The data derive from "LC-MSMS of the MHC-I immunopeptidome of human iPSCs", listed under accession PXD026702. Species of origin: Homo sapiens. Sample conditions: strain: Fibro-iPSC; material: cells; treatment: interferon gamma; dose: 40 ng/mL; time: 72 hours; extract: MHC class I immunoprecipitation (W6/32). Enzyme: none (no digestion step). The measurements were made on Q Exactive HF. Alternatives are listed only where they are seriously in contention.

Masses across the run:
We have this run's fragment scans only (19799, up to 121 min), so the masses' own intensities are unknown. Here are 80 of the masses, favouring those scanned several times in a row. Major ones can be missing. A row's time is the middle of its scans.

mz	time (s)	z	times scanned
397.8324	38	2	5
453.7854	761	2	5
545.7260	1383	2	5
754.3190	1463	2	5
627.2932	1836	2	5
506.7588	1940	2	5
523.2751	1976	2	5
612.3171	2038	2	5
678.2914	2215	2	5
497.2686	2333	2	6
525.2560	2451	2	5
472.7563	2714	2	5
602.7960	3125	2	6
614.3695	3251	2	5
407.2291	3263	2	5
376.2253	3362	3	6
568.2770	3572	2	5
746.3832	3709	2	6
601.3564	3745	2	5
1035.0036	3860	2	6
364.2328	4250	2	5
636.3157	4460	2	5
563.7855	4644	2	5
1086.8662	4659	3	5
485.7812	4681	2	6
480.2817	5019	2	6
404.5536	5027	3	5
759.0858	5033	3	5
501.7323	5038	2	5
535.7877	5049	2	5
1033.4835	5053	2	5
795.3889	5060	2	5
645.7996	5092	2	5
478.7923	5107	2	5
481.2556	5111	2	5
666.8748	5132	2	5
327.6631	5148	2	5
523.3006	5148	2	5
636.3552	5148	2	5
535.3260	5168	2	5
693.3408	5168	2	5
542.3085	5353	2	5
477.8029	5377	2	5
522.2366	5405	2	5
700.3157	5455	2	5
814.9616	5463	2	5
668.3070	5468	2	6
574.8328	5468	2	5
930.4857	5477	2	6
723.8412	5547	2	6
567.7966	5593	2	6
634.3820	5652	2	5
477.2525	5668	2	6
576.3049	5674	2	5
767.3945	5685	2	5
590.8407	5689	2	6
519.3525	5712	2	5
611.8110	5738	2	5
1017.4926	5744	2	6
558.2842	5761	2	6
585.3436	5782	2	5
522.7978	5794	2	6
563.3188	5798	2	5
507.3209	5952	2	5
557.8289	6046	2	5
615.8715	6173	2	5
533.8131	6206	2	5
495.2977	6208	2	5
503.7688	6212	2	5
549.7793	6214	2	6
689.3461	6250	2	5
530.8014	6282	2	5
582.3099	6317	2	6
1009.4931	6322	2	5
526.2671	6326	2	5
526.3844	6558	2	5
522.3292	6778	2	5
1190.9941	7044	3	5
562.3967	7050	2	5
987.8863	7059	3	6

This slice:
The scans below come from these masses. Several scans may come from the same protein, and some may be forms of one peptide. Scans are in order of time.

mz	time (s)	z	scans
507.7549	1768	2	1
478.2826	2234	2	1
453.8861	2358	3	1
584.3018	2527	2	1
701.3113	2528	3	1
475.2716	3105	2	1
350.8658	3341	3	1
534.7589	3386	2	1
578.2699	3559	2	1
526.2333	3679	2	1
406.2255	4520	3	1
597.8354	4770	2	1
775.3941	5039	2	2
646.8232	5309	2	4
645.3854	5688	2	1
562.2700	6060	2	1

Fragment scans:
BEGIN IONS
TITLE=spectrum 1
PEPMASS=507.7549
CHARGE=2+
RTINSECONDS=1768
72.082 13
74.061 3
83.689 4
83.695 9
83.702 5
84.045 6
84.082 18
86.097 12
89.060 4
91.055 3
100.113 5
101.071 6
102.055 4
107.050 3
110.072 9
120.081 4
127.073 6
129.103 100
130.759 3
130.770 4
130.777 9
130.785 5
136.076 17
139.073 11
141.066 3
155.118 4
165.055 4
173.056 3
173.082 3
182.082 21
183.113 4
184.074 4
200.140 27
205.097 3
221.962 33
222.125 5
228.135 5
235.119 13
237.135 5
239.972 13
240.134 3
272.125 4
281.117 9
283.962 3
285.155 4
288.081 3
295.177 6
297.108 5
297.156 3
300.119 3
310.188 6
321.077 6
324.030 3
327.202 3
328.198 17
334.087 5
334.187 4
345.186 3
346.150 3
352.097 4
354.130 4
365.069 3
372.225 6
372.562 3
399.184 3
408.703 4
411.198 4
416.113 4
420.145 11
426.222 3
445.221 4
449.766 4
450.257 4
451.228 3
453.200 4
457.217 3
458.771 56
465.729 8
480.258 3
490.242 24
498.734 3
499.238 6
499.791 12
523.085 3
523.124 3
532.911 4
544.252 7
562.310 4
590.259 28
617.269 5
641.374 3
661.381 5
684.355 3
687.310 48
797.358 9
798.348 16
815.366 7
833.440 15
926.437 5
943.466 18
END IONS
Sequence: AKQPHVGDY, confident
Peak labels:
| m/z | ion |
|---|---|
| 72.082 | immonium V |
| 84.045 | immonium Q-NH3 |
| 84.082 | immonium K-NH3 |
| 101.071 | immonium Q |
| 110.072 | immonium H |
| 136.076 | immonium Y |
| 182.082 | y1 |
| 183.113 | b2-NH3 |
| 200.140 | b2 |
| 272.125 | VGD internal |
| 297.108 | y2 |
| 310.188 | b3-H2O |
| 328.198 | b3 |
| 334.187 | PHV internal |
| 354.130 | y3 |
| 399.184 | y7-H2O^2+ |
| 408.703 | b8-NH3^2+ |
| 453.200 | y4 |
| 499.238 | p-NH3^2+ |
| 562.310 | b5 |
| 590.259 | y5 |
| 661.381 | b6 |
| 687.310 | y6 |
| 797.358 | y7-H2O |
| 798.348 | y7-NH3 |
| 815.366 | y7 |
| 926.437 | y8-NH3 |
| 943.466 | y8 |

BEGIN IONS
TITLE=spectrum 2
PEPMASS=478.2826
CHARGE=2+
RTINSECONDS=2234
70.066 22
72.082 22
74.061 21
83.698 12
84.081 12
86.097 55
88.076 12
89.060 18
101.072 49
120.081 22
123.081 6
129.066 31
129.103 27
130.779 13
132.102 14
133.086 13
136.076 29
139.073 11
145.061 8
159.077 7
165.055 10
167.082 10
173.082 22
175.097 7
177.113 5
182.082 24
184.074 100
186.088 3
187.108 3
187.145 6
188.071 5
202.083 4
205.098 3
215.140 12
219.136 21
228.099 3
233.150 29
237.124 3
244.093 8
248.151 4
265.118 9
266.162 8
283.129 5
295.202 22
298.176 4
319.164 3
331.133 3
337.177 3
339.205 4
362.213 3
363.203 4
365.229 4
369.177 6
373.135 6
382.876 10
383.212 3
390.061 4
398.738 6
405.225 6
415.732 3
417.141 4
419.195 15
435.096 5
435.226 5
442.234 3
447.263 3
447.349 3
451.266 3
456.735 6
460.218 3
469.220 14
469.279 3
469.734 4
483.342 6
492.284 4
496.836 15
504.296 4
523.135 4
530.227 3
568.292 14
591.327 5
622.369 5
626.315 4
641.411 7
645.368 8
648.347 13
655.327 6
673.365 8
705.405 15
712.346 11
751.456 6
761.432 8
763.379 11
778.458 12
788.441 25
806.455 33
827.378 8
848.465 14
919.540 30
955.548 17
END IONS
Sequence: HKVISGTTL, likely
Peak labels:
| m/z | ion |
|---|---|
| 72.082 | immonium V |
| 74.061 | immonium T |
| 84.081 | immonium K-NH3 |
| 86.097 | immonium L/I |
| 132.102 | y1 |
| 215.140 | y2-H2O |
| 233.150 | y2 |
| 248.151 | b2-H2O |
| 266.162 | b2 |
| 362.213 | b7^2+ |
| 365.229 | b3 |
| 469.279 | p-H2O^2+ |
| 622.369 | b6 |
| 705.405 | b7-H2O |
| 806.455 | b8-H2O |

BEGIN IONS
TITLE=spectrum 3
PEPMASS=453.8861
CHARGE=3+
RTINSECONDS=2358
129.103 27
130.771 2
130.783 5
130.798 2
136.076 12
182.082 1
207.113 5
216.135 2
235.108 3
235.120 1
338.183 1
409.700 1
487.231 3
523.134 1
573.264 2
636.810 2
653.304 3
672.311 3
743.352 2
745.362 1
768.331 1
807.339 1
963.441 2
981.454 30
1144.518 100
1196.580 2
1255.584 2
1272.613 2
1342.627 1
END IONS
Sequence: SKYGRDWERY, confident
Peak labels:
| m/z | ion |
|---|---|
| 136.076 | immonium Y |
| 182.082 | y1 |
| 216.135 | b2 |
| 338.183 | y2 |
| 636.810 | y9^2+ |
| 653.304 | y4 |
| 768.331 | y5 |
| 963.441 | y7-H2O |
| 981.454 | y7 |
| 1144.518 | y8 |
| 1255.584 | y9-NH3 |
| 1272.613 | y9 |

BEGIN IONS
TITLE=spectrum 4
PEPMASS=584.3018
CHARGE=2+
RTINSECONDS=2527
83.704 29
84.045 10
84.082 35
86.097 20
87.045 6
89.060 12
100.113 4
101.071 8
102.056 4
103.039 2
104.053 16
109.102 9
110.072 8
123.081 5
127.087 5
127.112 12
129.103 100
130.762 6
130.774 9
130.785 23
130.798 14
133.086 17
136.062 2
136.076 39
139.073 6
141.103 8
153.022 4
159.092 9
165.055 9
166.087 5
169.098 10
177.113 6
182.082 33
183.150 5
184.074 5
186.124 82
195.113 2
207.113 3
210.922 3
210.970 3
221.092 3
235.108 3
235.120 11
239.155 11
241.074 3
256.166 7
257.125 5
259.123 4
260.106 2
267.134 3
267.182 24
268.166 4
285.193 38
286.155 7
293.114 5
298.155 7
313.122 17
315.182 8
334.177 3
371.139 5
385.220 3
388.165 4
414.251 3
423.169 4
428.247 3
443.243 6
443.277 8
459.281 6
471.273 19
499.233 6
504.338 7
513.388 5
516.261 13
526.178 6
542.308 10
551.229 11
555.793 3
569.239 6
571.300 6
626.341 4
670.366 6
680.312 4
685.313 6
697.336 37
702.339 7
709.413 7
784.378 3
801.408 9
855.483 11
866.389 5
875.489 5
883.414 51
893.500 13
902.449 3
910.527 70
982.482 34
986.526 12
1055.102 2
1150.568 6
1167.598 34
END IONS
Sequence: GKVWKQQMY, confident
Peak labels:
| m/z | ion |
|---|---|
| 84.045 | immonium Q-NH3 |
| 84.082 | immonium K-NH3 |
| 101.071 | immonium Q |
| 104.053 | immonium M |
| 136.076 | immonium Y |
| 159.092 | immonium W |
| 169.098 | b2-NH3 |
| 182.082 | y1 |
| 186.124 | b2 |
| 267.182 | b3-H2O |
| 268.166 | b3-NH3 |
| 285.193 | b3 |
| 313.122 | y2 |
| 385.220 | KQQ internal |
| 388.165 | QQM internal |
| 414.251 | KVW internal |
| 423.169 | y3-H2O |
| 428.247 | b7^2+ |
| 443.243 | WKQ internal |
| 443.277 | a4 |
| 471.273 | b4 |
| 516.261 | KQQM internal |
| 542.308 | VWKQ internal |
| 551.229 | y4-H2O |
| 555.793 | y8^2+ |
| 569.239 | y4 |
| 571.300 | WKQQ internal |
| 680.312 | y5-NH3 |
| 697.336 | y5 |
| 709.413 | b6-H2O |
| 855.483 | b7 |
| 866.389 | y6-NH3 |
| 883.414 | y6 |
| 982.482 | y7 |
| 986.526 | b8 |
| 1167.598 | p |

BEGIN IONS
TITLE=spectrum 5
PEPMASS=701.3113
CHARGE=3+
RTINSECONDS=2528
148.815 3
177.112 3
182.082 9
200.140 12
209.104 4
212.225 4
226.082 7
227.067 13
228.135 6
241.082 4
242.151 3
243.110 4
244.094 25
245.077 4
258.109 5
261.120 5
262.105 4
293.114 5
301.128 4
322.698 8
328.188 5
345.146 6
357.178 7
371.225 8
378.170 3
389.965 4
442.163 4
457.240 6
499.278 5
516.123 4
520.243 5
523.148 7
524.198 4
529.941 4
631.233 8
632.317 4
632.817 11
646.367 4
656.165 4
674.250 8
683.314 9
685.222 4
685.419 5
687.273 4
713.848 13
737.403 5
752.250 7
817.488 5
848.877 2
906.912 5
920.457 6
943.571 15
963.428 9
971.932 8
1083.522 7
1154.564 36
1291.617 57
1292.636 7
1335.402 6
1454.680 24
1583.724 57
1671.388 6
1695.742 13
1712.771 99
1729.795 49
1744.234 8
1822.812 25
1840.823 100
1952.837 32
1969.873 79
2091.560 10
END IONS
Sequence: NLGRTYASGYAHYEEQEN, confident
Peak labels:
| m/z | ion |
|---|---|
| 200.140 | a2 |
| 209.104 | AH internal |
| 228.135 | b2 |
| 244.094 | y2-H2O |
| 245.077 | y2-NH3 |
| 258.109 | EQ internal |
| 262.105 | y2 |
| 293.114 | YE internal |
| 301.128 | HY internal |
| 920.457 | b9 |
| 1083.522 | b10 |
| 1154.564 | b11 |
| 1291.617 | b12 |
| 1454.680 | b13 |
| 1583.724 | b14 |
| 1695.742 | b15-NH3 |
| 1712.771 | b15 |
| 1822.812 | b16-H2O |
| 1840.823 | b16 |
| 1952.837 | b17-NH3 |
| 1969.873 | b17 |

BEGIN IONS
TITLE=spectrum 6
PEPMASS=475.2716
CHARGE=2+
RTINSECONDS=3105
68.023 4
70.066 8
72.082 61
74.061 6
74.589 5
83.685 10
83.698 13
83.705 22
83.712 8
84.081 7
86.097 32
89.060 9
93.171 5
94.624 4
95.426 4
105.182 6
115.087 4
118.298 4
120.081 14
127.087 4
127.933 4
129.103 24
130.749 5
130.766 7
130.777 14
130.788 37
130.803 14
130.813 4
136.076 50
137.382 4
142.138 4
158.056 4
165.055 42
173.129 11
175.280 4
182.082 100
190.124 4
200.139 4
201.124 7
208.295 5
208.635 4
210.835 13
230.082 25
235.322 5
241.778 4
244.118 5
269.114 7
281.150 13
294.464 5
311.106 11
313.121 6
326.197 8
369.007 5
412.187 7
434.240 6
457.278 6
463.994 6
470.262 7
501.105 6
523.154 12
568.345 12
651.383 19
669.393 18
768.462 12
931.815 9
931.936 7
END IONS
Sequence: AKGPTLTVY, probable
Peak labels:
| m/z | ion |
|---|---|
| 70.066 | immonium P |
| 72.082 | immonium V |
| 74.061 | immonium T |
| 84.081 | immonium K-NH3 |
| 86.097 | immonium L/I |
| 136.076 | immonium Y |
| 173.129 | TV-CO internal |
| 182.082 | y1 |
| 200.139 | b2 |
| 201.124 | TV internal |
| 281.150 | y2 |
| 326.197 | b7-H2O^2+ |
| 568.345 | b6 |
| 651.383 | b7-H2O |
| 669.393 | b7 |
| 768.462 | b8 |

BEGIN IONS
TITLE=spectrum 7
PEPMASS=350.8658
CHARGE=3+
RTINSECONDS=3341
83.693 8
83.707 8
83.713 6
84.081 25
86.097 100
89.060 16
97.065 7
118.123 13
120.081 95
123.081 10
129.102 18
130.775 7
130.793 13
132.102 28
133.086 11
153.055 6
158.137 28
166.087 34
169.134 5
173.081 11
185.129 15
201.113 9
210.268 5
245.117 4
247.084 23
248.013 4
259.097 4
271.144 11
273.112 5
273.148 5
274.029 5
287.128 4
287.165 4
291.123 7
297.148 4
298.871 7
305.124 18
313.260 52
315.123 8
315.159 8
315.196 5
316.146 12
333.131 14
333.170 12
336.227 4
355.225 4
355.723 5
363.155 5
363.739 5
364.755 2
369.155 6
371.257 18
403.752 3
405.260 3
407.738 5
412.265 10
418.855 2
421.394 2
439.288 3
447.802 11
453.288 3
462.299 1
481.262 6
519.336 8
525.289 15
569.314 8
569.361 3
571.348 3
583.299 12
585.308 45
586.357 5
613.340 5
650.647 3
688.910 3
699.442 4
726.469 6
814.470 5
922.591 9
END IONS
Sequence: KKISELDAF, confident
Peak labels:
| m/z | ion |
|---|---|
| 84.081 | immonium K-NH3 |
| 86.097 | immonium L/I |
| 120.081 | immonium F |
| 129.102 | b2^2+ |
| 166.087 | y1 |
| 407.738 | b7^2+ |
| 586.357 | b5 |
| 699.442 | b6 |
| 814.470 | b7 |

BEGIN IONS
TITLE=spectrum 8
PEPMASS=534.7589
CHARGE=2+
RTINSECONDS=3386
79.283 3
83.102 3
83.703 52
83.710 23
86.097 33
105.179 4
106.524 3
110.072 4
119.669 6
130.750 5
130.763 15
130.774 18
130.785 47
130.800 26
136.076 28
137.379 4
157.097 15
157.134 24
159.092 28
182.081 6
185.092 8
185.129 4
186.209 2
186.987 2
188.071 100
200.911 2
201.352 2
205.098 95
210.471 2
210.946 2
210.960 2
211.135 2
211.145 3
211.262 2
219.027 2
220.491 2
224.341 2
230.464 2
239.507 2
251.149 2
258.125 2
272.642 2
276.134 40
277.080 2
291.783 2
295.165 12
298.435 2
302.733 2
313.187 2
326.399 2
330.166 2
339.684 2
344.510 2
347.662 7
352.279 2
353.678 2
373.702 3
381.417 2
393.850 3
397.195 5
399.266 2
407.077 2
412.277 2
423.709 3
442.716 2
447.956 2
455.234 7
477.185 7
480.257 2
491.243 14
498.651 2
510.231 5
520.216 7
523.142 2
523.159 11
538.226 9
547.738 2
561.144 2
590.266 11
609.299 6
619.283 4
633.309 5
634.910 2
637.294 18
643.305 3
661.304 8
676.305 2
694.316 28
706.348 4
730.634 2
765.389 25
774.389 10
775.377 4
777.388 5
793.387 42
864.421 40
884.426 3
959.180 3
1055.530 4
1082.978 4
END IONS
Sequence: SPESHVGVAW, confident
Peak labels:
| m/z | ion |
|---|---|
| 110.072 | immonium H |
| 157.097 | a2 |
| 159.092 | immonium W |
| 185.092 | b2 |
| 205.098 | y1 |
| 258.125 | y2-H2O |
| 276.134 | y2 |
| 347.662 | b7^2+ |
| 397.195 | b8^2+ |
| 423.709 | b9-H2O^2+ |
| 442.716 | y8^2+ |
| 491.243 | y9^2+ |
| 510.231 | a5 |
| 520.216 | b5-H2O |
| 538.226 | b5 |
| 609.299 | a6 |
| 619.283 | b6-H2O |
| 637.294 | b6 |
| 676.305 | b7-H2O |
| 694.316 | b7 |
| 765.389 | a8 |
| 775.377 | b8-H2O |
| 793.387 | b8 |
| 864.421 | b9 |
| 884.426 | y8 |

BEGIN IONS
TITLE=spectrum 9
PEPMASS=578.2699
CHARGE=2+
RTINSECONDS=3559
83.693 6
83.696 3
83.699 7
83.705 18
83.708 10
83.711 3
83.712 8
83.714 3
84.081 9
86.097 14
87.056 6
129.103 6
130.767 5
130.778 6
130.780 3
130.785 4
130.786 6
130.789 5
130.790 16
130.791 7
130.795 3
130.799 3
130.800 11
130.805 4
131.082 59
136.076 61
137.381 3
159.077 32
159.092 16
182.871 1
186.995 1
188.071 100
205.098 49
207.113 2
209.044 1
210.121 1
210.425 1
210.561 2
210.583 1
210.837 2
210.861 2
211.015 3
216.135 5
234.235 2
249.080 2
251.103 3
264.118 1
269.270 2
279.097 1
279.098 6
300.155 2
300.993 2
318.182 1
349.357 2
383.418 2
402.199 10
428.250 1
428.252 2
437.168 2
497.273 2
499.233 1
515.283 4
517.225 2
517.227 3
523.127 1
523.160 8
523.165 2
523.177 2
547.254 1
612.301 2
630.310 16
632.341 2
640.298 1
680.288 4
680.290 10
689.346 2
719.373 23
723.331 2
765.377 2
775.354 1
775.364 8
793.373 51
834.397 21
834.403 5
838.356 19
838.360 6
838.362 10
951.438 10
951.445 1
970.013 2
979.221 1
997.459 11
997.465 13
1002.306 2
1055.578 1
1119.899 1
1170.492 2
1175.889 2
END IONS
Sequence: SAYDSKADIW, confident
Peak labels:
| m/z | ion |
|---|---|
| 84.081 | immonium K-NH3 |
| 86.097 | immonium L/I |
| 131.082 | a2 |
| 136.076 | immonium Y |
| 159.077 | b2 |
| 159.092 | immonium W |
| 205.098 | y1 |
| 300.155 | ADI internal |
| 318.182 | y2 |
| 402.199 | DSKA internal |
| 428.252 | KADI internal |
| 437.168 | b4 |
| 499.233 | y8^2+ |
| 632.341 | y5 |
| 719.373 | y6 |
| 723.331 | b7 |
| 834.397 | y7 |
| 838.356 | b8 |
| 951.445 | b9 |
| 997.465 | y8 |

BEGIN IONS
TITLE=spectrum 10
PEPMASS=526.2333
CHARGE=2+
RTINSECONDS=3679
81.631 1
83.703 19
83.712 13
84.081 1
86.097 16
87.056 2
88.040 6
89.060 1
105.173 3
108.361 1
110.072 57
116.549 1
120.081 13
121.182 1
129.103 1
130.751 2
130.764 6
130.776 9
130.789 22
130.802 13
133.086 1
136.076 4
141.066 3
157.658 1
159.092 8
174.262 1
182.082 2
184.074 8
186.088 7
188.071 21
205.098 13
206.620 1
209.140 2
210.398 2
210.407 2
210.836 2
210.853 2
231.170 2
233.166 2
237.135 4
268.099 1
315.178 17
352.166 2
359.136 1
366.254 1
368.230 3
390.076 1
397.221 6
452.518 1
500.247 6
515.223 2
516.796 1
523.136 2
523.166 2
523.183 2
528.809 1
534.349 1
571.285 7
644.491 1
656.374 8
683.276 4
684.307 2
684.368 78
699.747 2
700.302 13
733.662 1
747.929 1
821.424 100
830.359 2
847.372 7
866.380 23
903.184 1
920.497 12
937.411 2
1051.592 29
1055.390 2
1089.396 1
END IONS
Sequence: NAGDRADFW, confident
Peak labels:
| m/z | ion |
|---|---|
| 87.056 | a1 |
| 88.040 | immonium D |
| 120.081 | immonium F |
| 159.092 | immonium W |
| 186.088 | b2 |
| 205.098 | y1 |
| 352.166 | y2 |
| 683.276 | b7-NH3 |
| 700.302 | b7 |
| 847.372 | b8 |
| 866.380 | y7 |
| 937.411 | y8 |
Probable co-eluting peptide: RLDDAIHVL/2 at m/z 526.30, with y2 231.170, y3 368.230, b4 500.247, b5 571.285, b6 684.368, b7 821.424, b8 920.497

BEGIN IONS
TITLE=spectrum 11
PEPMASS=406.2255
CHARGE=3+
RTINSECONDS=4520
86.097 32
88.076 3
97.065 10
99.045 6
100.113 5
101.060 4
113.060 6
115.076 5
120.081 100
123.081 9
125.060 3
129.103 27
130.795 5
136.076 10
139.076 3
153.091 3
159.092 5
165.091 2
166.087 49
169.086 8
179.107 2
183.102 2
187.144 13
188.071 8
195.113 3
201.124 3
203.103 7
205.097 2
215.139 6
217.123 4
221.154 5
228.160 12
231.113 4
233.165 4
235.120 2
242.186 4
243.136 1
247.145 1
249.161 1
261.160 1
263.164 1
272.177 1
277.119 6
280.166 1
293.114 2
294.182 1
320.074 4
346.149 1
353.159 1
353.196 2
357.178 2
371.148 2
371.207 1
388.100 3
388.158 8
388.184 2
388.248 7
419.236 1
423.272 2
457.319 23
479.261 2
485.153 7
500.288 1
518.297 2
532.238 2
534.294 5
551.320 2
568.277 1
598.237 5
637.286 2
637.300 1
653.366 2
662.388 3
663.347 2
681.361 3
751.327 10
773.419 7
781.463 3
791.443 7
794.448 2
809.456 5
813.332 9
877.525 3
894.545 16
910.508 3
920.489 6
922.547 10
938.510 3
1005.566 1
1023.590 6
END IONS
Sequence: KLYEKFLEF, confident
Peak labels:
| m/z | ion |
|---|---|
| 86.097 | immonium L/I |
| 120.081 | immonium F |
| 136.076 | immonium Y |
| 166.087 | y1 |
| 242.186 | b2 |
| 277.119 | y2-H2O |
| 518.297 | EKFL internal |
| 534.294 | b4 |
| 568.277 | YEKF internal |
| 662.388 | b5 |
| 781.463 | a6 |
| 791.443 | b6-H2O |
| 809.456 | b6 |
| 894.545 | a7 |
| 922.547 | b7 |

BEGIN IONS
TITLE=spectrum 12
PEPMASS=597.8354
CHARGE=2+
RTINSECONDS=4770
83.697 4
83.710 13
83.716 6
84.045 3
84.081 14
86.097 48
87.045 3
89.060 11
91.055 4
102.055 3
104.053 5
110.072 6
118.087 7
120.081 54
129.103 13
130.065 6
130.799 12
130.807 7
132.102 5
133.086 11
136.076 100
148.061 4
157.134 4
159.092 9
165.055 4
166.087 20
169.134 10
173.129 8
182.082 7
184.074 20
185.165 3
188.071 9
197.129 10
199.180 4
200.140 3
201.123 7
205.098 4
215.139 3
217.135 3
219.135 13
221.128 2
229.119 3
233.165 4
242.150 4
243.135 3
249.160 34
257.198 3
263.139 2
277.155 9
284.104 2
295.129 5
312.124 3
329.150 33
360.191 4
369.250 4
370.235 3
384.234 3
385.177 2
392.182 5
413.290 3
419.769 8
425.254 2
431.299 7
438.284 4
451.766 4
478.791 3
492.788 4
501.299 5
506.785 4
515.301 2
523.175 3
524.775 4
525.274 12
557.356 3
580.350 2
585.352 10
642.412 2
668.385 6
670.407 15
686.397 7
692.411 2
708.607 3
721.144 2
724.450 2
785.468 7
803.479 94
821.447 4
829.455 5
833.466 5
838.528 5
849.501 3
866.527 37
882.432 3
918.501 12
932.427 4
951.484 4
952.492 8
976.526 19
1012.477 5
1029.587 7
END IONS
Sequence: KKWNLPVYF, probable
Peak labels:
| m/z | ion |
|---|---|
| 84.081 | immonium K-NH3 |
| 86.097 | immonium L/I |
| 120.081 | immonium F |
| 136.076 | immonium Y |
| 159.092 | immonium W |
| 166.087 | y1 |
| 257.198 | b2 |
| 329.150 | y2 |
| 360.191 | PVY internal |
| 384.234 | b6^2+ |
| 425.254 | b7-NH3^2+ |
| 506.785 | b8-NH3^2+ |
| 515.301 | b8^2+ |
| 525.274 | y4 |
| 642.412 | a5 |
| 670.407 | b5 |
| 838.528 | a7 |
| 849.501 | b7-NH3 |
| 866.527 | b7 |
| 1029.587 | b8 |

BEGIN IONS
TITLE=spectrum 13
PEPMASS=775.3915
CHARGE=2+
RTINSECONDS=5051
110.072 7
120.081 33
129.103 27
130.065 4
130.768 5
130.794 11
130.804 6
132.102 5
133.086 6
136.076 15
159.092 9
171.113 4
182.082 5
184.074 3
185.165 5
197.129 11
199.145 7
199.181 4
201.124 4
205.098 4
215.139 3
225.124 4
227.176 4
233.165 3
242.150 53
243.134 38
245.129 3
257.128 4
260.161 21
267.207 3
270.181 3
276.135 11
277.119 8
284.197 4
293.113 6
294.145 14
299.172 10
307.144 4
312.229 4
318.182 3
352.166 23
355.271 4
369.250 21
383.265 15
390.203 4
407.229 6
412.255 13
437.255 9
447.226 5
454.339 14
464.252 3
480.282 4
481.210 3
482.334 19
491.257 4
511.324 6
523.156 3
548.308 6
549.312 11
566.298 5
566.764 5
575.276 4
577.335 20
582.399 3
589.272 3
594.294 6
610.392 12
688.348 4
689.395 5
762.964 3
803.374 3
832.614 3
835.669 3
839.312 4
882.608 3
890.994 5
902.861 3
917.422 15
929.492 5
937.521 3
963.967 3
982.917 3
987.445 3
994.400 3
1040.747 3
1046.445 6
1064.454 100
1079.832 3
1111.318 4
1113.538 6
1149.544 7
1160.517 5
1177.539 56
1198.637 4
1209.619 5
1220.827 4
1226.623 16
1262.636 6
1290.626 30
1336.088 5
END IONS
Sequence: KLWEMDNM[Oxidation]LIQI, confident
Peak labels:
| m/z | ion |
|---|---|
| 132.102 | y1 |
| 159.092 | immonium W |
| 242.150 | y2-H2O |
| 243.134 | y2-NH3 |
| 260.161 | y2 |
| 589.272 | b9^2+ |
| 688.348 | b5 |
| 803.374 | b6 |
| 917.422 | b7 |
| 1046.445 | b8-H2O |
| 1064.454 | b8 |
| 1113.538 | b9-CH4SO |
| 1149.544 | a9 |
| 1160.517 | b9-NH3 |
| 1177.539 | b9 |
| 1226.623 | b10-CH4SO |
| 1290.626 | b10 |

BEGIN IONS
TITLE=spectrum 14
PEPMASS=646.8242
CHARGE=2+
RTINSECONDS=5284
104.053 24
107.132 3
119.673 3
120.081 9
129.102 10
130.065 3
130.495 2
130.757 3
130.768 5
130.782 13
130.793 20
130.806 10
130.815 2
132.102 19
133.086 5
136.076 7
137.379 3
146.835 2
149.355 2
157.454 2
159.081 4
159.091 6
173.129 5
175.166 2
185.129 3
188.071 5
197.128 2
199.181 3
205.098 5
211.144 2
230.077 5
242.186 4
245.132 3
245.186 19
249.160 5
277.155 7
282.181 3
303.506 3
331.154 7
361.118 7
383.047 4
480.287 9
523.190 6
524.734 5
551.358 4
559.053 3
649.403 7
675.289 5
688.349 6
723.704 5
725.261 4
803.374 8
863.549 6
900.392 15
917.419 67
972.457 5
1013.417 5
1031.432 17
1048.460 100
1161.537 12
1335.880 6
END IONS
Relative to scan 13, this peptide measures about 257.13 Da lighter. The peaks in common include that scan's b5, b6, b7 and y1.
Sequence: KLWEMDNMLI, confident
Peak labels:
| m/z | ion |
|---|---|
| 104.053 | immonium M |
| 132.102 | y1 |
| 159.091 | immonium W |
| 230.077 | DN internal |
| 242.186 | b2 |
| 245.132 | ML internal |
| 245.186 | y2 |
| 361.118 | MDN internal |
| 524.734 | b8^2+ |
| 688.349 | b5 |
| 803.374 | b6 |
| 900.392 | b7-NH3 |
| 917.419 | b7 |
| 1031.432 | b8-NH3 |
| 1048.460 | b8 |
| 1161.537 | b9 |

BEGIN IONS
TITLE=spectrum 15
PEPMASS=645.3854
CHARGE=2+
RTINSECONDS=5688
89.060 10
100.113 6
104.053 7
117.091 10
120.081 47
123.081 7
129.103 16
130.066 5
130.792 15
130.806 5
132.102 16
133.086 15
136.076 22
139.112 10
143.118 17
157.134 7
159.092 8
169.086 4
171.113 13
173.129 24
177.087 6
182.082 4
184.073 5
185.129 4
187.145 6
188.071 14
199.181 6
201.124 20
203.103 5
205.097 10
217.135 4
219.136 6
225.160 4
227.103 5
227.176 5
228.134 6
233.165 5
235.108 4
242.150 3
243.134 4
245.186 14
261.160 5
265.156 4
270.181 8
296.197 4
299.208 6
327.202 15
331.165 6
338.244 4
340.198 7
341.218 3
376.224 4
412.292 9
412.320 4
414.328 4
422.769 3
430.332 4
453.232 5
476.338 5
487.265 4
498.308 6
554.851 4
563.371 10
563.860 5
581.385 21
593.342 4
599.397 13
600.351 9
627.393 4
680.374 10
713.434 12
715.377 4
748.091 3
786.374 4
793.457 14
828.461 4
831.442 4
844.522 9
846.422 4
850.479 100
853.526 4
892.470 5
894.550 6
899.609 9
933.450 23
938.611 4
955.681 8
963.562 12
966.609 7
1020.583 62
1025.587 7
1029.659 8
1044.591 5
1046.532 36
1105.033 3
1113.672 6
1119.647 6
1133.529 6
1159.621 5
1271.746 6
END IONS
Sequence: GLVGIGLSRLFSA, confident
Peak labels:
| m/z | ion |
|---|---|
| 120.081 | immonium F |
| 143.118 | a2 |
| 171.113 | b2 |
| 177.087 | y2 |
| 228.134 | GIG internal |
| 270.181 | b3 |
| 299.208 | a4 |
| 327.202 | b4 |
| 341.218 | GIGL internal |
| 593.342 | y5 |
| 680.374 | y6 |
| 793.457 | y7 |
| 850.479 | y8 |
| 853.526 | b9 |
| 938.611 | a10 |
| 963.562 | y9 |
| 966.609 | b10 |
| 1020.583 | y10 |
| 1113.672 | b11 |
| 1119.647 | y11 |

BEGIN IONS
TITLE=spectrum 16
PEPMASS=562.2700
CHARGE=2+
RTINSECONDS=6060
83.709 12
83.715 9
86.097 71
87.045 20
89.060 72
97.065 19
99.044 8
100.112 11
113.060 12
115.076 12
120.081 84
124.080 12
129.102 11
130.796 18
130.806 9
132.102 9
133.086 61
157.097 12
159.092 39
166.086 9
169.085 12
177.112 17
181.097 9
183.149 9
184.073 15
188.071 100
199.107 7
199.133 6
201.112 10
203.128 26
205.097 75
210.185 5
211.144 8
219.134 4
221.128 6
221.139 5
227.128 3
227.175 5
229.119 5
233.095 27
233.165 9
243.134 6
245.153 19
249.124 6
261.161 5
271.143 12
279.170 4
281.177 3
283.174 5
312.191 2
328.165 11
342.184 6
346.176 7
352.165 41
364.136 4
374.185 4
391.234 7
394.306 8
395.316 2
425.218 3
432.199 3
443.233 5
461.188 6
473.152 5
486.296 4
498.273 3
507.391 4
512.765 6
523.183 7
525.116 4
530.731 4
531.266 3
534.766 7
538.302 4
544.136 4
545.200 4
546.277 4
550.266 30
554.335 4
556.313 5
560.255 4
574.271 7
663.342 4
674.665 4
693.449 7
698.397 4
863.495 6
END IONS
Sequence: TMMPLPTFW, confident
Peak labels:
| m/z | ion |
|---|---|
| 86.097 | immonium L/I |
| 120.081 | immonium F |
| 159.092 | immonium W |
| 205.097 | y1 |
| 233.095 | b2 |
| 312.191 | LPT internal |
| 328.165 | PTF-H2O internal |
| 342.184 | MPL internal |
| 346.176 | PTF internal |
| 352.165 | y2 |
| 364.136 | b3 |
| 461.188 | b4 |
| 546.277 | a5 |
| 550.266 | y4 |
| 556.313 | PLPTF internal |
| 574.271 | b5 |

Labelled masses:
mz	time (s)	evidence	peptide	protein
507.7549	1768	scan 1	AKQPHVGDY	PSME1
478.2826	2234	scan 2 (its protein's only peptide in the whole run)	HKVISGTTL (uncertain)	STAU2, if the peptide is right (rests on one peptide)
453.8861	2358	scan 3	SKYGRDWERY	DHCR7
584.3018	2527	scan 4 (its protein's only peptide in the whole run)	GKVWKQQMY	RBMS1 (rests on one peptide)
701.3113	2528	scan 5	NLGRTYASGYAHYEEQEN	ZNF330
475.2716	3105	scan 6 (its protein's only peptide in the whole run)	AKGPTLTVY	CUL1 (rests on one peptide)
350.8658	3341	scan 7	KKISELDAF	PSME1
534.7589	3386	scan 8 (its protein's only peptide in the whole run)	SPESHVGVAW	CBS (rests on one peptide)
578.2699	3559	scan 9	SAYDSKADIW	STK24 (or a close relative)
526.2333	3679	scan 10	NAGDRADFW	TJP2
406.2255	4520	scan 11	KLYEKFLEF	CRNKL1
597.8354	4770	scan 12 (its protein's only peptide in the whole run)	KKWNLPVYF	COG2 (rests on one peptide)
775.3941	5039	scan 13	KLWEMDNM[Oxidation]LIQI	MRFAP1L1 (or a close relative)
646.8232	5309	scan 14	KLWEMDNMLI	MRFAP1L1 (or a close relative)
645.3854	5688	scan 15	GLVGIGLSRLFSA	FDFT1
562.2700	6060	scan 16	TMMPLPTFW	SLC6A6

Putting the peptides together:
- Scans 1 and 7: 2 peptides of Proteasome activator complex subunit 1 (PSME1, Q06323). These scans cover residues 35-43 and 189-197 of its 249 residues.
- Scans 13 and 14: 2 peptides of MORF4 family-associated protein 1-like 1 (MRFAP1L1, Q96HT8). These scans cover residues 56-67 of its 127 residues. Each could also come from a close relative.